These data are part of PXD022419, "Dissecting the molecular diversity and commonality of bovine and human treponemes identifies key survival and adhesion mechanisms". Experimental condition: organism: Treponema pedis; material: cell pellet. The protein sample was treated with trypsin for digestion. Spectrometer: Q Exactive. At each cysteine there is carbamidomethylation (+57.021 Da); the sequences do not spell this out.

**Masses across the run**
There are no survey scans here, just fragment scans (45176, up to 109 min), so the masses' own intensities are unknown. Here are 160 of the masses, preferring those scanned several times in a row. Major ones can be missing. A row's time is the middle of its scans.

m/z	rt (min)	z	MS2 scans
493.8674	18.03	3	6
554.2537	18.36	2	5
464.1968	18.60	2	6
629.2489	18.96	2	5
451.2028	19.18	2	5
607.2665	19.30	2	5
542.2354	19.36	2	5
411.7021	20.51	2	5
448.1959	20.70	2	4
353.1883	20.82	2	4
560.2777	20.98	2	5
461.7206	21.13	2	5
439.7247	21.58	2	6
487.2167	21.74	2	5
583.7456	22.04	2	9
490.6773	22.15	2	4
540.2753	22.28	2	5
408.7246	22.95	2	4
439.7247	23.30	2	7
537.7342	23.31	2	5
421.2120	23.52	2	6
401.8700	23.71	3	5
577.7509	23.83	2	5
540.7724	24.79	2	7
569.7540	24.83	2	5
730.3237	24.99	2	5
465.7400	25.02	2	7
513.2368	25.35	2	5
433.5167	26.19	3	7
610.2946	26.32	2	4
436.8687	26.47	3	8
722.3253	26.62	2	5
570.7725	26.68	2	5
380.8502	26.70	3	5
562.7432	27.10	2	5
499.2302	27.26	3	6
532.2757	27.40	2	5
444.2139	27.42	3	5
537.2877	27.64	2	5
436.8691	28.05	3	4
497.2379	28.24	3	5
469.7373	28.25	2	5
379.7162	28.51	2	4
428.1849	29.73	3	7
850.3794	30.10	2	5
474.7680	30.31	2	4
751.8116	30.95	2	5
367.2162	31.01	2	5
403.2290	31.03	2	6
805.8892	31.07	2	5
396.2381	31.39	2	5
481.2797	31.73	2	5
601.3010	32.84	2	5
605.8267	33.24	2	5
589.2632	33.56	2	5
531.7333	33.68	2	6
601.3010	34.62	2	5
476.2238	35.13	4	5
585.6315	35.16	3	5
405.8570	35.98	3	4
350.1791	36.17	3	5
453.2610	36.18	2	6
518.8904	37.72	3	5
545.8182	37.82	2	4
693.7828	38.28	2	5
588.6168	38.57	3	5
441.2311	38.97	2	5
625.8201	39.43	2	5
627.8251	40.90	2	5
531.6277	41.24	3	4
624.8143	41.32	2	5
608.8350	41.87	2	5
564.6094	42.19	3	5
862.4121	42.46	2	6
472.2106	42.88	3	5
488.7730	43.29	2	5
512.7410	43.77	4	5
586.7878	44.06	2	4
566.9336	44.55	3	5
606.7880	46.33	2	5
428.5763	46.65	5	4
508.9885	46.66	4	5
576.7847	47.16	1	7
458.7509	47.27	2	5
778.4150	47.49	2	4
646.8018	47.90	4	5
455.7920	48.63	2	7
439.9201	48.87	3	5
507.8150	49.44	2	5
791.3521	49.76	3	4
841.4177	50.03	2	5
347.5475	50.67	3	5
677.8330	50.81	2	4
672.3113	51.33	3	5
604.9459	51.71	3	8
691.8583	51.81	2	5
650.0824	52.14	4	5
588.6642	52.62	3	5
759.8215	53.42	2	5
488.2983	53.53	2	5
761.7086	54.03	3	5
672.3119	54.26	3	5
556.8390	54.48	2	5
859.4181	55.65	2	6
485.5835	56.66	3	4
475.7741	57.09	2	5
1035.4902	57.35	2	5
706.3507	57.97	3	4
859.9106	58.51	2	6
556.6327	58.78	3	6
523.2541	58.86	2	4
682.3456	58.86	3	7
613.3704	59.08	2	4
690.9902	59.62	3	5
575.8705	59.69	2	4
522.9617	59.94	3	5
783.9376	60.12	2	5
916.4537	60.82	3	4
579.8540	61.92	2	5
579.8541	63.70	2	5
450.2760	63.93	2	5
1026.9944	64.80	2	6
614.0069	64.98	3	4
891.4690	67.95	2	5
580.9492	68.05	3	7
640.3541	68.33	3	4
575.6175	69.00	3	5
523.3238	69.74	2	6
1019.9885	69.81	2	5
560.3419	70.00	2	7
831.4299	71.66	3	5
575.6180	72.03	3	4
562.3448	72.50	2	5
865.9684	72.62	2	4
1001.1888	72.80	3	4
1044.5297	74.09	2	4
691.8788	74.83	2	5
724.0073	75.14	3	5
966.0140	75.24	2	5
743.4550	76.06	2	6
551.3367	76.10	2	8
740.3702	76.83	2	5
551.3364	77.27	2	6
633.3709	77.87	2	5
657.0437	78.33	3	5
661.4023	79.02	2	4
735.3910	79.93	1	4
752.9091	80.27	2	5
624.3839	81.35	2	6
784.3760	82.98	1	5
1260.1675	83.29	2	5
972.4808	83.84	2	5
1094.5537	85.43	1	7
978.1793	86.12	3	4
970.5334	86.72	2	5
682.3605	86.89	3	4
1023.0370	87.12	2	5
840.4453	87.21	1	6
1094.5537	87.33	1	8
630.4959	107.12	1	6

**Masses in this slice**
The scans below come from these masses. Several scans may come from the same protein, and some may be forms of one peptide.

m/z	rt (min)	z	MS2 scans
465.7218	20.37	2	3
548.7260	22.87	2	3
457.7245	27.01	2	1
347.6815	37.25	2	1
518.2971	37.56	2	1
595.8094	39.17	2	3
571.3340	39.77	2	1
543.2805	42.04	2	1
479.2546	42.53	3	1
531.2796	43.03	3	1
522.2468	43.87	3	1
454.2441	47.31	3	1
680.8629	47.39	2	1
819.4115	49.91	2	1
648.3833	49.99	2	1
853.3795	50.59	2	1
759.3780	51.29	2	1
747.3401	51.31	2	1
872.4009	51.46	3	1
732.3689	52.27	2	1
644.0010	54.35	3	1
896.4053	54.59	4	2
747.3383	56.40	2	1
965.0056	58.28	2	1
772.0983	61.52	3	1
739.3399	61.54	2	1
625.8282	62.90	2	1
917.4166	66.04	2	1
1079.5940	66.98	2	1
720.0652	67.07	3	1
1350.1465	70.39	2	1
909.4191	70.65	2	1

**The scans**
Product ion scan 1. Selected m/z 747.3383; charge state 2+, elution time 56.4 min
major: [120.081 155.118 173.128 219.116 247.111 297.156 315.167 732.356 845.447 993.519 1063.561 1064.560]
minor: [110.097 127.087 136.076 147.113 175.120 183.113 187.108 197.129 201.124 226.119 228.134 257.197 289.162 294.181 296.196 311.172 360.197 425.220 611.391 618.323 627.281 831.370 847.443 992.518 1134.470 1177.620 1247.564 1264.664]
Sequence: M[+15.9949]VIDSTGFSDMFK 99%
Annotated peaks: imm(F) (120.081); y1 (147.113); b2-CH4SO (183.113); a2 (219.116); b2 (247.111); y2 (294.181); b3-CH4SO (296.196); b3 (360.197); y3 (425.220); y5 (627.281); y7 (831.370); y10 (1134.470); y11 (1247.564)
Another precursor seems to contribute: AGVSIAFINSIENR, 2+, precursor 745.90. Ions: y1 (175.120); b3 (228.134); y2 (289.162); b4 (315.167); y5 (618.323); y7 (845.447); y8 (992.518)

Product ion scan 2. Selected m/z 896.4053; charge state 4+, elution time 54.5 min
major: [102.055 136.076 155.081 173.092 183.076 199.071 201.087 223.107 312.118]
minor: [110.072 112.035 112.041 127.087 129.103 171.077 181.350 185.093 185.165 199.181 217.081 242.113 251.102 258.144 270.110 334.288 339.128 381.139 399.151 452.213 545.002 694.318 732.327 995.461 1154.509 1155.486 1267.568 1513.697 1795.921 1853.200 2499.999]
Sequence: not identified

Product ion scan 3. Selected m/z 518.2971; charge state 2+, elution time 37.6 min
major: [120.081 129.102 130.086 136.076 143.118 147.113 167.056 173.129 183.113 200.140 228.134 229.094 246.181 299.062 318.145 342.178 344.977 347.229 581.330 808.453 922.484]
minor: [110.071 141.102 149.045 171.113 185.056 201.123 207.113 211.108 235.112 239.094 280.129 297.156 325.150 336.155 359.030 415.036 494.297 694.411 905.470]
Sequence: INNISFTVK 99%
Annotated peaks: imm(F) (120.081); y1-H2O (129.102); y1-NH3 (130.086); y1 (147.113); internal-IS-CO (173.129); internal-IS-H2O (183.113); a2 (200.140); internal-IS (201.123); b2-NH3 (211.108); b2 (228.134); internal-NN (229.094); y2 (246.181); internal-SFT-H2O (318.145); b3-NH3 (325.150); internal-SFT (336.155); b3 (342.178); y3 (347.229); y4 (494.297); y5 (581.330); y6 (694.411); y7 (808.453); y8-NH3 (905.470)

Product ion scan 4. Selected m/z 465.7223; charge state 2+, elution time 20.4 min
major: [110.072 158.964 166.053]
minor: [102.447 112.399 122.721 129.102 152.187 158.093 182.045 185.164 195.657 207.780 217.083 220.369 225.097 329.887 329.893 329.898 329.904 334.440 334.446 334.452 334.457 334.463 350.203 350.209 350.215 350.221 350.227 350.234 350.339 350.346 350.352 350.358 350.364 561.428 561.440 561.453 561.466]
Sequence: no reliable match

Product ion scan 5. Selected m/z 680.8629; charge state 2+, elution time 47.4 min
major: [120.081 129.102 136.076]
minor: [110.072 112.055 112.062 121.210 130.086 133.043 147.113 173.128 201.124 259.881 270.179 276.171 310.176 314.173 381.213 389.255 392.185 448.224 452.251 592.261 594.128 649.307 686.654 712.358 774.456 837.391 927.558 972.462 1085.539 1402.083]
Sequence: FKIDYLEAAYK 99%
Annotated peaks: imm(F) (120.081); y1-H2O (129.102); y1-NH3 (130.086); imm(Y) (136.076); y1 (147.113); b2 (276.171); y2 (310.176); internal-LEA (314.173); y3 (381.213); b3 (389.255); internal-IDY (392.185); y4 (452.251); y8 (972.462)

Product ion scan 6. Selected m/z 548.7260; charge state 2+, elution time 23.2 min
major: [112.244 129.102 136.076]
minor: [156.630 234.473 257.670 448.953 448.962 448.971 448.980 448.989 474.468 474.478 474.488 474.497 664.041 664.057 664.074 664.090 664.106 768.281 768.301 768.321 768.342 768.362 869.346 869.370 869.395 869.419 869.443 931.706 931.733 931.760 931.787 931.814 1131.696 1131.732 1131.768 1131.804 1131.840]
Sequence: unidentified

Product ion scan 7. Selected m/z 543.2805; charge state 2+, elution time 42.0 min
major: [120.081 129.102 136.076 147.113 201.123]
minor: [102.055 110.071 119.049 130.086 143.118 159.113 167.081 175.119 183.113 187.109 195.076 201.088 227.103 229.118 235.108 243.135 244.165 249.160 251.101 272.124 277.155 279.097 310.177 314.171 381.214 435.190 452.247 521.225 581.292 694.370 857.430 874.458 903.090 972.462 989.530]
Against scan 5, the neutral mass is about 275.16 Da lighter. Recurring here: scan 5's y1, y2, y3, y4 and y8.
Sequence: IDYLEAAYK 99%
Annotated peaks: imm(E) (102.055); y1-H2O (129.102); y1-NH3 (130.086); imm(Y) (136.076); y1 (147.113); internal-EA (201.088); a2 (201.123); b2 (229.118); internal-AY (235.108); internal-LE (243.135); internal-YL-CO (249.160); internal-DY-CO (251.101); internal-EAA (272.124); internal-YL (277.155); internal-DY (279.097); y2 (310.177); internal-LEA (314.171); y3 (381.214); internal-EAAY (435.190); y4 (452.247); internal-DYLE (521.225); y5 (581.292); y6 (694.370); y7 (857.430); y8 (972.462)

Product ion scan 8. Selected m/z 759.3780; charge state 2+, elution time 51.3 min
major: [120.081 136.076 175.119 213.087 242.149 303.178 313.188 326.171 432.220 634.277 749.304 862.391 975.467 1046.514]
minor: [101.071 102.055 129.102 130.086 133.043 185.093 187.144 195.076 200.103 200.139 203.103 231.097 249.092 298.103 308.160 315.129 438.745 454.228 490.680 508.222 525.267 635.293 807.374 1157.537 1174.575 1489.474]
Sequence: ETLQALLDSDEGAR 99%
Annotated peaks: imm(Q) (101.071); a1 (102.055); y1 (175.119); internal-QA (200.103); a2 (203.103); b2-H2O (213.087); b2 (231.097); internal-LQ (242.149); y3 (303.178); internal-LQA (313.188); b3-H2O (326.171); y4 (432.220); b4-H2O (454.228); b5-H2O (525.267); y6 (634.277); y7 (749.304); y8 (862.391); y9 (975.467); y10 (1046.514); y11-NH3 (1157.537); y11 (1174.575)

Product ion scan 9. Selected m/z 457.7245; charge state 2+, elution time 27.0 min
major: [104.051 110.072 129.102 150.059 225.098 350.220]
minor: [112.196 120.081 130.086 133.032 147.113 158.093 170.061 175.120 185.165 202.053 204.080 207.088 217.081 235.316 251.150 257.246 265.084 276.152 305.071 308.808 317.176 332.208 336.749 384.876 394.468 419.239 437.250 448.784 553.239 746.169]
Sequence: VIHSVNDM 60% / none of these 40%
Annotated peaks: imm(M) (104.051); imm(H) (110.072); y1 (150.059); a2 (185.165); internal-HS-H2O (207.088); internal-HS (225.098); internal-IH (251.150); y2 (265.084); b6-NH3++ (317.176); b3-H2O (332.208); b3 (350.220); b4-H2O (419.239); b4 (437.250)

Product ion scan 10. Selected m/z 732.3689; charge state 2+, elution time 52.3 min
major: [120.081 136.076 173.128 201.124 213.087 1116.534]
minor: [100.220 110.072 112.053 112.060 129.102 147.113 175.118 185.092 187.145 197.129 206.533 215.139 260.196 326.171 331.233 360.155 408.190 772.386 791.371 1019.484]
Sequence: TVFPDLSEDEALK 99%
Annotated peaks: imm(F) (120.081); y1-H2O (129.102); y1 (147.113); a2 (173.128); internal-PD-CO (185.092); b2 (201.124); internal-PD (213.087); y2 (260.196); internal-PDL (326.171); y3 (331.233); internal-FPD (360.155); y7 (791.371); y9 (1019.484); y10 (1116.534)

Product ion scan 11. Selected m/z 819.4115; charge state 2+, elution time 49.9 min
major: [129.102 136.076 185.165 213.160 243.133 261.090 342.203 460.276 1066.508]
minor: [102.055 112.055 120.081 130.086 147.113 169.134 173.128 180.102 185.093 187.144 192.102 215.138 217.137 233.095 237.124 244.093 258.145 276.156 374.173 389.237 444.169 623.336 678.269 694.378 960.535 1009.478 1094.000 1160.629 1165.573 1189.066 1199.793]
Sequence: VLEMVGGEEAYALEK 99%
Annotated peaks: imm(E) (102.055); y1-H2O (129.102); y1-NH3 (130.086); imm(Y) (136.076); y1 (147.113); a2 (185.165); b2 (213.160); internal-LE-CO (215.138); internal-EM-CO (233.095); internal-LE (243.133); internal-GGE (244.093); y2-H2O (258.145); internal-EM (261.090); y2 (276.156); b3 (342.203); internal-LEM (374.173); y3 (389.237); y4 (460.276); y5 (623.336); y6 (694.378); y9 (1009.478); y10 (1066.508); y11 (1165.573)

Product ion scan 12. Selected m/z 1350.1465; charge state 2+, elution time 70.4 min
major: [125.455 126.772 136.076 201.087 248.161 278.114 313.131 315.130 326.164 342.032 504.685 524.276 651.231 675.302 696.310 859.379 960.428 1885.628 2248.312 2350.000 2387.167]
Sequence: AENYTLLAIDGTINSYTYGDFETK 90%
Annotated peaks: imm(Y) (136.076); b2 (201.087); y2 (248.161); internal-NY (278.114); b3 (315.130); y4 (524.276); b6-NH3 (675.302); y6 (696.310); y7 (859.379); y8 (960.428)

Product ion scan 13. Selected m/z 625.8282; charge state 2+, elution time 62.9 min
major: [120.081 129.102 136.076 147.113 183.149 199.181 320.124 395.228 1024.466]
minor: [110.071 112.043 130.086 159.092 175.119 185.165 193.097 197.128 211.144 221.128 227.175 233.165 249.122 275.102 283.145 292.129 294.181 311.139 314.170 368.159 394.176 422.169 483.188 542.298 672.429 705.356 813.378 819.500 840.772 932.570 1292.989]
Sequence: IIDGFYFTFK 99%
Annotated peaks: imm(F) (120.081); y1-H2O (129.102); y1-NH3 (130.086); imm(Y) (136.076); y1 (147.113); a2 (199.181); internal-FT-CO (221.128); b2 (227.175); internal-FT (249.122); internal-FY-CO (283.145); y2 (294.181); internal-FY (311.139); internal-DGF (320.124); internal-GFY (368.159); y3 (395.228); internal-DGFY (483.188); y4 (542.298); y5 (705.356); y8 (1024.466)

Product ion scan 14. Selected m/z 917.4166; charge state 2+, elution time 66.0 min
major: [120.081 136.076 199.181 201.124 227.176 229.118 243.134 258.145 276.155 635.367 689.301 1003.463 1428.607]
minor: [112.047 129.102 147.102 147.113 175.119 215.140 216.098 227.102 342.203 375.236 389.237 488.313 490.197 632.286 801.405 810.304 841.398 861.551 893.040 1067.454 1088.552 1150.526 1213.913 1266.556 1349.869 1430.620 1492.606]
Sequence: DIIYDFSDDDM[+15.9949]ILSR 99%
Annotated peaks: imm(F) (120.081); imm(Y) (136.076); y1 (175.119); a2 (201.124); b2 (229.118); b3 (342.203); y3 (375.236); y4 (488.313); y5 (635.367); y7-CH4SO (801.405); y9-CH4SO (1003.463); y9 (1067.454); y12 (1492.606)

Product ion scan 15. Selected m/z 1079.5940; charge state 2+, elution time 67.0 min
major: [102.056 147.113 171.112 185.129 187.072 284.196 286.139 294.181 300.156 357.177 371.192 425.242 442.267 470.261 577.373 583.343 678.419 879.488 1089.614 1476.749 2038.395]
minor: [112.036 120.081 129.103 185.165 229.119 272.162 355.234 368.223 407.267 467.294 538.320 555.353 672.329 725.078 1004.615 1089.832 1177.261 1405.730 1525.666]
Sequence: LGEVALVADNSPISNTGILFK 98%
Annotated peaks: imm(E) (102.056); imm(F) (120.081); y1-H2O (129.103); y1 (147.113); b2 (171.112); internal-AL (185.129); internal-GE (187.072); internal-EV (229.119); a3 (272.162); internal-VAL (284.196); internal-GEV (286.139); y2 (294.181); b3 (300.156); internal-ALVA (355.234); internal-GEVA (357.177); y3 (407.267); a5 (442.267); b5 (470.261); a6 (555.353); y5 (577.373); b6 (583.343); y6 (678.419); y8 (879.488); y10 (1089.614); y13 (1405.730); y14 (1476.749)

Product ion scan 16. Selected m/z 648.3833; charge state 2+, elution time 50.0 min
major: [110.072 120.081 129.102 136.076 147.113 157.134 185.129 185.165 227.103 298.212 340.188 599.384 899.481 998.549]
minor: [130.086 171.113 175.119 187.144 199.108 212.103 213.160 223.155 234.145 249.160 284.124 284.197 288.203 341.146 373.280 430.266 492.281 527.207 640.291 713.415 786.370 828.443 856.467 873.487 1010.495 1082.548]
Sequence: LALVADNPELLK 99%
Annotated peaks: y1-H2O (129.102); y1-NH3 (130.086); y1 (147.113); a2 (157.134); internal-VA (171.113); b2 (185.129); internal-LV-CO (185.165); internal-PE-CO (199.108); internal-NP (212.103); internal-LV (213.160); internal-PE (227.103); internal-ALV (284.197); b3 (298.212); internal-PEL (340.188); internal-NPE (341.146); y3 (373.280); y5 (599.384); y6 (713.415); y7 (828.443); y8 (899.481); y9 (998.549)

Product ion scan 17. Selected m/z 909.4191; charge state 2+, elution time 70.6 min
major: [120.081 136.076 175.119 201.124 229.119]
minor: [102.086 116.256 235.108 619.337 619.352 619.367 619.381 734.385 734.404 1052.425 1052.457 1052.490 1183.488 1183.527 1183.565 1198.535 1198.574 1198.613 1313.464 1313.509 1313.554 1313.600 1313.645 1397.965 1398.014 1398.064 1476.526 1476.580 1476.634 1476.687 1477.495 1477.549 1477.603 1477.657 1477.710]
Against scan 14, this peptide measures about 16.00 Da lighter. Recurring here: that scan's b2 and y1. Shifted by that mass: that scan's y5 to 619.367, y12 to 1476.634.
Sequence: DIIYDFSDDDMILSR 99%
Annotated peaks: imm(F) (120.081); imm(Y) (136.076); y1 (175.119); a2 (201.124); b2 (229.119); internal-FS (235.108); y5 (619.367); y6 (734.385); y10 (1198.535); y11 (1313.554); y12 (1476.634)

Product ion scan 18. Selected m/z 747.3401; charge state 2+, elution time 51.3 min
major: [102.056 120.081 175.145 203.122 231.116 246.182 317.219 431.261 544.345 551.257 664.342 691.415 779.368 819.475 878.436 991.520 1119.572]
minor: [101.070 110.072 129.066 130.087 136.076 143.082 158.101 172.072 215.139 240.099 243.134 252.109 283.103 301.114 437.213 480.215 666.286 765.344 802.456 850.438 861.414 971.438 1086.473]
Sequence: MVIDSTGFSDM[+15.9949]FK 60% / none of these 40%
Annotated peaks: imm(F) (120.081); y1-NH3 (130.087); a2 (203.122); b2 (231.116); y10-CH4SO (1086.473)

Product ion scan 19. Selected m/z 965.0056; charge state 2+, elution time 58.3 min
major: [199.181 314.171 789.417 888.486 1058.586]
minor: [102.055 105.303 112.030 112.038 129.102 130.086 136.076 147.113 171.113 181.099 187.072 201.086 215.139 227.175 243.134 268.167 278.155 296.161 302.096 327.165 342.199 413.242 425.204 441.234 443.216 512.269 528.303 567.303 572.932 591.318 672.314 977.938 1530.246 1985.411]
Sequence: LIGSDGEQAGIVPTLEAMK 90%
Annotated peaks: imm(E) (102.055); y1-H2O (129.102); y1-NH3 (130.086); y1 (147.113); internal-IG (171.113); internal-GE (187.072); a2 (199.181); internal-EA (201.086); internal-TL (215.139); b2 (227.175); internal-LE (243.134); y2 (278.155); internal-LEA-H2O (296.161); internal-DGE (302.096); internal-LEA (314.171); internal-PTLE (441.234); internal-PTLEA (512.269); y5 (591.318); b7 (672.314); y7 (789.417); y8 (888.486); y10 (1058.586)

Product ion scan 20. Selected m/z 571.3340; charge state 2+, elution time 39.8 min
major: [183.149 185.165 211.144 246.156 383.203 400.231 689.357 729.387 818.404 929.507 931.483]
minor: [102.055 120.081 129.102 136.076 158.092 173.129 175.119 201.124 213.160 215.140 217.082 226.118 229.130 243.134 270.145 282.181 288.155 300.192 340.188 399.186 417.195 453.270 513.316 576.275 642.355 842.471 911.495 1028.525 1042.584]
Sequence: VISISEIPQR 99%
Annotated peaks: imm(E) (102.055); y1-NH3 (158.092); internal-IS-CO (173.129); y1 (175.119); a2 (185.165); internal-IS (201.124); b2 (213.160); internal-EI-CO (215.140); internal-SE (217.082); internal-PQ (226.118); internal-EI (243.134); internal-SIS-H2O (270.145); b3-H2O (282.181); internal-SIS (288.155); b3 (300.192); internal-EIP (340.188); y3-NH3 (383.203); y3 (400.231); y4 (513.316); y5 (642.355); y6 (729.387); y7 (842.471); y8-H2O (911.495); y8 (929.507); y9 (1042.584)
Another precursor seems to contribute: IPLELNTDAR, 2+, precursor 571.32. Ions: b2 (211.144); y2 (246.156); b4 (453.270); y5 (576.275); y6 (689.357); y7 (818.404); y8 (931.483)

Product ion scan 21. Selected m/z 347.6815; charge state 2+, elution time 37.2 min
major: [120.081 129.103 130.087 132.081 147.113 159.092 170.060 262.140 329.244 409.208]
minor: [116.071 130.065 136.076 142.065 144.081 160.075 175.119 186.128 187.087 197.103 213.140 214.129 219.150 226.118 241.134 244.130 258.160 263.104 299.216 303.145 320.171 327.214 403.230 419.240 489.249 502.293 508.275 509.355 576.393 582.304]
Sequence: unidentified

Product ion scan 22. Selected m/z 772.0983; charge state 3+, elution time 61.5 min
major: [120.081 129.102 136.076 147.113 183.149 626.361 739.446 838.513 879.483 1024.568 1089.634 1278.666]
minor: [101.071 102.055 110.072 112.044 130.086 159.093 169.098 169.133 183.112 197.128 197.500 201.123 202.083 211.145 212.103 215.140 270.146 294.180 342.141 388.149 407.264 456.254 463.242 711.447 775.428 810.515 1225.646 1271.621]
Against scan 15, this peptide measures about 156.10 Da heavier. The peaks in common include scan 15's y1, y2, y3, y8 and y10. Moved by the same mass: scan 15's b3 to 456.254 (b4 here), b5 to 626.361 (b6 here), b6 to 739.446 (b7 here).
Sequence: RLGEVALVADNSPISNTGILFK 90%
Annotated peaks: imm(E) (102.055); imm(F) (120.081); y1-H2O (129.102); y1-NH3 (130.086); y1 (147.113); internal-IS-H2O (183.112); internal-PI-CO (183.149); internal-IS (201.123); internal-NS (202.083); internal-PI (211.145); y2 (294.180); y3 (407.264); b4 (456.254); b6 (626.361); a7 (711.447); b7 (739.446); y7-NH3 (775.428); a8 (810.515); b8 (838.513); y8 (879.483); b10 (1024.568); y10 (1089.634); b12 (1225.646)

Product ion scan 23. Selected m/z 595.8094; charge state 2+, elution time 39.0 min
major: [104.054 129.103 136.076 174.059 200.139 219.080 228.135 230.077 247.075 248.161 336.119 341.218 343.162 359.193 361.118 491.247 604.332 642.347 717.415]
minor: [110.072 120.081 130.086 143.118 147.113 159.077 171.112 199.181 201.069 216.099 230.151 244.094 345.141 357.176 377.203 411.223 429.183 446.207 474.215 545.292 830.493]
Sequence: MDNLIINETK 99%
Annotated peaks: imm(M) (104.054); y1-H2O (129.103); y1-NH3 (130.086); y1 (147.113); internal-NL-CO (200.139); internal-NE-CO (216.099); a2 (219.080); internal-NL (228.135); internal-DN (230.077); y2-H2O (230.151); internal-NE (244.094); b2 (247.075); y2 (248.161); internal-NLI (341.218); internal-DNL (343.162); internal-NET (345.141); internal-INE (357.176); y3-H2O (359.193); b3 (361.118); y3 (377.203); y4-NH3 (474.215); y4 (491.247); y5 (604.332); y6 (717.415); y7 (830.493)

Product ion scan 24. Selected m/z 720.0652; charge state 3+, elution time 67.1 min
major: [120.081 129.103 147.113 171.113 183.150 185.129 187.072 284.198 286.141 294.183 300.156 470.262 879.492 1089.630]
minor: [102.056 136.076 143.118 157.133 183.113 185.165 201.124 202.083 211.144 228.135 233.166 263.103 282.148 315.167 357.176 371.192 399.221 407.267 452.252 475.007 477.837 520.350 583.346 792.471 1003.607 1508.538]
Same neutral mass as scan 15, at another charge and at about the same time. Recurring here: that scan's b3, b5, b6, y1, y2, y3, y8 and y10.
Sequence: LGEVALVADNSPISNTGILFK 99%
Annotated peaks: imm(E) (102.056); imm(F) (120.081); y1-H2O (129.103); a2 (143.118); y1 (147.113); internal-AL-CO (157.133); b2 (171.113); internal-IS-H2O (183.113); internal-PI-CO (183.150); internal-AL (185.129); internal-GE (187.072); internal-IS (201.124); internal-NS (202.083); internal-PI (211.144); b3-H2O (282.148); internal-VAL (284.198); internal-GEV (286.141); y2 (294.183); b3 (300.156); internal-ISN (315.167); internal-GEVA (357.176); b4 (399.221); y3 (407.267); b5-H2O (452.252); b5 (470.262); y4 (520.350); b6 (583.346); y7 (792.471); y8 (879.492); y10 (1089.630)

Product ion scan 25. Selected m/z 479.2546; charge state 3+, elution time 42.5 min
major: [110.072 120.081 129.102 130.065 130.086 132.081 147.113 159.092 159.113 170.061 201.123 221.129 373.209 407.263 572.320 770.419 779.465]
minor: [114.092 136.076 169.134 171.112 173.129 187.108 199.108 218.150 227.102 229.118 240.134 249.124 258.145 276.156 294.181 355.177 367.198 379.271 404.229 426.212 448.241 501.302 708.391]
Sequence: WTVAAHPTPAWAK 90%
Annotated peaks: imm(H) (110.072); y1-H2O (129.102); y1-NH3 (130.086); y1 (147.113); imm(W) (159.092); y2-NH3 (201.123); y2 (218.150); internal-PAW (355.177); internal-PTPA (367.198); y3 (404.229); internal-PAWA (426.212); y5 (572.320); y7 (770.419)

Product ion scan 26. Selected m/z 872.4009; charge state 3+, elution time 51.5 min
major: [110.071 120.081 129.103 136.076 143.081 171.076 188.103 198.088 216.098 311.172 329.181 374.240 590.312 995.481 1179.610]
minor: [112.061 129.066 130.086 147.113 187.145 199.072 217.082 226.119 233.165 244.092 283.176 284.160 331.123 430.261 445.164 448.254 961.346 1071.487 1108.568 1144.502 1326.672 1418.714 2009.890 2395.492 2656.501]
Sequence: NTLFDENASCHFAIGNAYSENIK 90%
Annotated peaks: imm(H) (110.071); imm(F) (120.081); y1-H2O (129.103); y1-NH3 (130.086); imm(Y) (136.076); y1 (147.113); a2 (188.103); b2-H2O (198.088); b2-NH3 (199.072); b2 (216.098); internal-SE (217.082); internal-EN (244.092); b3-H2O (311.172); b3 (329.181); internal-SEN (331.123); y3 (374.240); internal-CHF (445.164); y5 (590.312); y9 (995.481); y10 (1108.568); y11 (1179.610); y12 (1326.672)

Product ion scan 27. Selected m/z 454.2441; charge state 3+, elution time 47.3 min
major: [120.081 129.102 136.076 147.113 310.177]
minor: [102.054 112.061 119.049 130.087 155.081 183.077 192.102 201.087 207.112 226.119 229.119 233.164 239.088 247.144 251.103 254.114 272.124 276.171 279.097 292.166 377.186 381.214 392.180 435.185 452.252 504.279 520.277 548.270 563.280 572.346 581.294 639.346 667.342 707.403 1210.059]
Same neutral mass as scan 5, in a different charge state and at about the same time. Shared peaks include that scan's b2, y1, y2, y3 and y4.
Sequence: FKIDYLEAAYK 99%
Annotated peaks: imm(E) (102.054); imm(F) (120.081); y1-H2O (129.102); y1-NH3 (130.087); imm(Y) (136.076); y1 (147.113); internal-EA-H2O (183.077); internal-EA (201.087); internal-ID (229.119); internal-DY-CO (251.103); internal-EAA-H2O (254.114); internal-EAA (272.124); b2 (276.171); internal-DY (279.097); y2-H2O (292.166); y2 (310.177); y3 (381.214); internal-IDY (392.180); internal-EAAY (435.185); y4 (452.252); b4 (504.279); internal-KIDY (520.277); y5-H2O (563.280); y5 (581.294); b5 (667.342)

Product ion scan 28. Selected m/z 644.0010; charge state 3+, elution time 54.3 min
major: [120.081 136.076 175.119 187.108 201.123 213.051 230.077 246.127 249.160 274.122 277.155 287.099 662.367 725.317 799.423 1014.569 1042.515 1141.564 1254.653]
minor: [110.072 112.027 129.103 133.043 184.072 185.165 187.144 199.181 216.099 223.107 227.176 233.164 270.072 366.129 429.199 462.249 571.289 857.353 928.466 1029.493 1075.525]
Sequence: NDGIYILVNEHSIGMVR 99%
Annotated peaks: imm(H) (110.072); imm(Y) (136.076); y1 (175.119); internal-IL-CO (199.181); internal-SI (201.123); b2-NH3 (213.051); internal-IL (227.176); b2 (230.077); internal-IY-CO (249.160); b3-NH3 (270.072); internal-IY (277.155); b3 (287.099); y4 (462.249); y10++ (571.289); y6 (662.367); y7 (799.423); y8 (928.466); y9 (1042.515); y10 (1141.564); y11 (1254.653)

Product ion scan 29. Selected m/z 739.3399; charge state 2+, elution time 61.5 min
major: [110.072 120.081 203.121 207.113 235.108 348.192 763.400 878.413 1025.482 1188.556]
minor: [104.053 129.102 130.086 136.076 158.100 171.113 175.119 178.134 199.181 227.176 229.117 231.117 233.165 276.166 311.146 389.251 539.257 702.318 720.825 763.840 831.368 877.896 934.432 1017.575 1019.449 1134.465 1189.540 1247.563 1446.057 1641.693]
Compared with scan 1, this peptide measures about 16.00 Da lighter. Shared peaks include that scan's y7, y10 and y11. Moved by the same mass: scan 1's b2 to 231.117.
Sequence: MVIDSTGFSDMFK 90%
Annotated peaks: imm(M) (104.053); imm(F) (120.081); y1-H2O (129.102); y1-NH3 (130.086); a2 (203.121); b2 (231.117); y7 (831.368); y9 (1019.449); y10 (1134.465); y11 (1247.563)

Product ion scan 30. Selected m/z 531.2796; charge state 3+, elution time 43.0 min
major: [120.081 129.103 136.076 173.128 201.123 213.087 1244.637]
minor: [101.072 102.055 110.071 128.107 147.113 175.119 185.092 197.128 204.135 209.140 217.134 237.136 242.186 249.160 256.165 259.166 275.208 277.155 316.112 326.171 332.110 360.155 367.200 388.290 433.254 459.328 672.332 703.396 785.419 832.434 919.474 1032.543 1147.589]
Against scan 10, the neutral mass is about 128.09 Da heavier. Recurring here: scan 10's b2 and y1. Shifted by that mass: that scan's y2 to 388.290 (y3 here), y3 to 459.328 (y4 here), y7 to 919.474 (y8 here), y9 to 1147.589 (y10 here), y10 to 1244.637 (y11 here).
Sequence: TVFPDLSEDEALKK 99%
Annotated peaks: imm(E) (102.055); imm(F) (120.081); y1-H2O (129.103); y1 (147.113); a2 (173.128); internal-PD-CO (185.092); b2 (201.123); internal-PD (213.087); internal-LK (242.186); y2 (275.208); internal-DEA (316.112); internal-PDL (326.171); internal-SED (332.110); internal-FPD (360.155); y3 (388.290); y4 (459.328); y6 (703.396); y7 (832.434); y8 (919.474); y9 (1032.543); y10 (1147.589); y11 (1244.637)

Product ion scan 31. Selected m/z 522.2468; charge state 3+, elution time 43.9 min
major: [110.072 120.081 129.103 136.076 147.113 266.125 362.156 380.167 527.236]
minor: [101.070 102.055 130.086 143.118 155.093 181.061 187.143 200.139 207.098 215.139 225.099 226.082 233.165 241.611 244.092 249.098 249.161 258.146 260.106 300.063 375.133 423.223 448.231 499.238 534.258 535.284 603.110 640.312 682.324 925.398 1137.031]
Sequence: HQNFLNEMQFEK 99%
Annotated peaks: imm(Q) (101.070); imm(E) (102.055); imm(H) (110.072); imm(F) (120.081); y1-H2O (129.103); y1-NH3 (130.086); y1 (147.113); internal-NE-H2O (226.082); internal-NE (244.092); b2-NH3 (249.098); y2-H2O (258.146); internal-MQ (260.106); b2 (266.125); b3-H2O (362.156); internal-NEM (375.133); b3 (380.167); y3 (423.223); a4 (499.238); b4 (527.236); y4-NH3 (534.258); b5 (640.312); y5 (682.324); y7 (925.398)

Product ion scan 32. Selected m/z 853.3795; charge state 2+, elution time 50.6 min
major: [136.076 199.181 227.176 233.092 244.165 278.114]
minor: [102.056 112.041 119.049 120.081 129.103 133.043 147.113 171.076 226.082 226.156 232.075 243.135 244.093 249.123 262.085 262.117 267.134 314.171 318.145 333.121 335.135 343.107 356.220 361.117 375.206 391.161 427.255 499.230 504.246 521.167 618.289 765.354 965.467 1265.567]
Sequence: YNYGNESIFNEMPK 99%
Annotated peaks: imm(E) (102.056); imm(F) (120.081); y1-H2O (129.103); imm(Y) (136.076); y1 (147.113); internal-NE-H2O (226.082); y2-H2O (226.156); internal-NE (244.093); y2 (244.165); internal-FN (262.117); b2 (278.114); internal-NYG (335.135); y3 (375.206); internal-FNE (391.161); y4 (504.246); y5 (618.289); y6 (765.354); y8 (965.467); y11 (1265.567)

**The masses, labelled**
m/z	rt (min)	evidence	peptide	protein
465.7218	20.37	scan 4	unlabelled	-
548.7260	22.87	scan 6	unlabelled	-
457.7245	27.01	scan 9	VIHSVNDM (uncertain)	Anti-sigma factor antagonist (S6A347), if the peptide is right
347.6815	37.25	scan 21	unlabelled	-
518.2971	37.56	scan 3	INNISFTVK	Lipoprotein (S6A499)
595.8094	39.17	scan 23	MDNLIINETK	Anti-sigma factor antagonist (S6A347)
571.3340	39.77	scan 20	VISISEIPQR	Lipoprotein (S6A499)
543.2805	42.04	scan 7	IDYLEAAYK	Aminopeptidase (S5ZK53)
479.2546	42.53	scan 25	WTVAAHPTPAWAK	Aminopeptidase (S5ZK53)
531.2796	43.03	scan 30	TVFPDLSEDEALKK	Aminopeptidase (S5ZK53)
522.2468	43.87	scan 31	HQNFLNEMQFEK	Aminopeptidase (S5ZK53)
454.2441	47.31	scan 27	FKIDYLEAAYK	Aminopeptidase (S5ZK53)
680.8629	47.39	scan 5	FKIDYLEAAYK	Aminopeptidase (S5ZK53)
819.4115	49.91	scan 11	VLEMVGGEEAYALEK	infC
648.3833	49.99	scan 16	LALVADNPELLK	Aminopeptidase (S5ZK53)
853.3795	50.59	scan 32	YNYGNESIFNEMPK	Aminopeptidase (S5ZK53)
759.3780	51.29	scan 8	ETLQALLDSDEGAR	Aminopeptidase (S5ZK53)
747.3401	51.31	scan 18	MVIDSTGFSDM[+15.9949]FK (uncertain)	Anti-sigma factor antagonist (S6A347), if the peptide is right
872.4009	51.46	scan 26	NTLFDENASCHFAIGNAYSENIK	Aminopeptidase (S5ZK53)
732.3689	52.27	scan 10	TVFPDLSEDEALK	Aminopeptidase (S5ZK53)
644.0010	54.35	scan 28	NDGIYILVNEHSIGMVR	Aminopeptidase (S5ZK53)
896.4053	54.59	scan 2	unlabelled	-
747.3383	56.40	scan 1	M[+15.9949]VIDSTGFSDMFK	Anti-sigma factor antagonist (S6A347)
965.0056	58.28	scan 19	LIGSDGEQAGIVPTLEAMK	infC
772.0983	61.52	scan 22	RLGEVALVADNSPISNTGILFK	Aminopeptidase (S5ZK53)
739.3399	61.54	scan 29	MVIDSTGFSDMFK	Anti-sigma factor antagonist (S6A347)
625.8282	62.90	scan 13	IIDGFYFTFK	Aminopeptidase (S5ZK53)
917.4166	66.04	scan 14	DIIYDFSDDDM[+15.9949]ILSR	Aminopeptidase (S5ZK53)
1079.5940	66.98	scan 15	LGEVALVADNSPISNTGILFK	Aminopeptidase (S5ZK53)
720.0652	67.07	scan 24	LGEVALVADNSPISNTGILFK	Aminopeptidase (S5ZK53)
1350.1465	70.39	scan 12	AENYTLLAIDGTINSYTYGDFETK	Anti-sigma factor antagonist (S6A347)
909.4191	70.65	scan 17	DIIYDFSDDDMILSR	Aminopeptidase (S5ZK53)

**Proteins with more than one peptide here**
- Scans 1, 12, 23 and 29: 3 peptides of Anti-sigma factor antagonist (TPE_0740, S6A347, Treponema pedis). These scans cover residues 3-36 and 89-101 of its 109 residues. Scans 9 and 18 may belong here too.
- Scans 3 and 20: 2 peptides of Lipoprotein (TPE_1772, S6A499, Treponema pedis). These scans cover residues 155-163 and 203-212 of its 257 residues.
- Scans 5, 7, 8, 10, 13, 14, 15, 16, 17, 22, 24, 25, 26, 27, 28, 30, 31 and 32: 15 peptides of Aminopeptidase (TPE_0456, S5ZK53, Treponema pedis). These scans cover residues 24-40, 53-92, 98-109, 141-167, 197-208, 275-284 and 298-356 of its 409 residues.
- Scans 11 and 19: 2 peptides of Translation initiation factor IF-3 (infC, S6A204, Treponema pedis). These scans cover residues 20-38 and 142-156 of its 175 residues.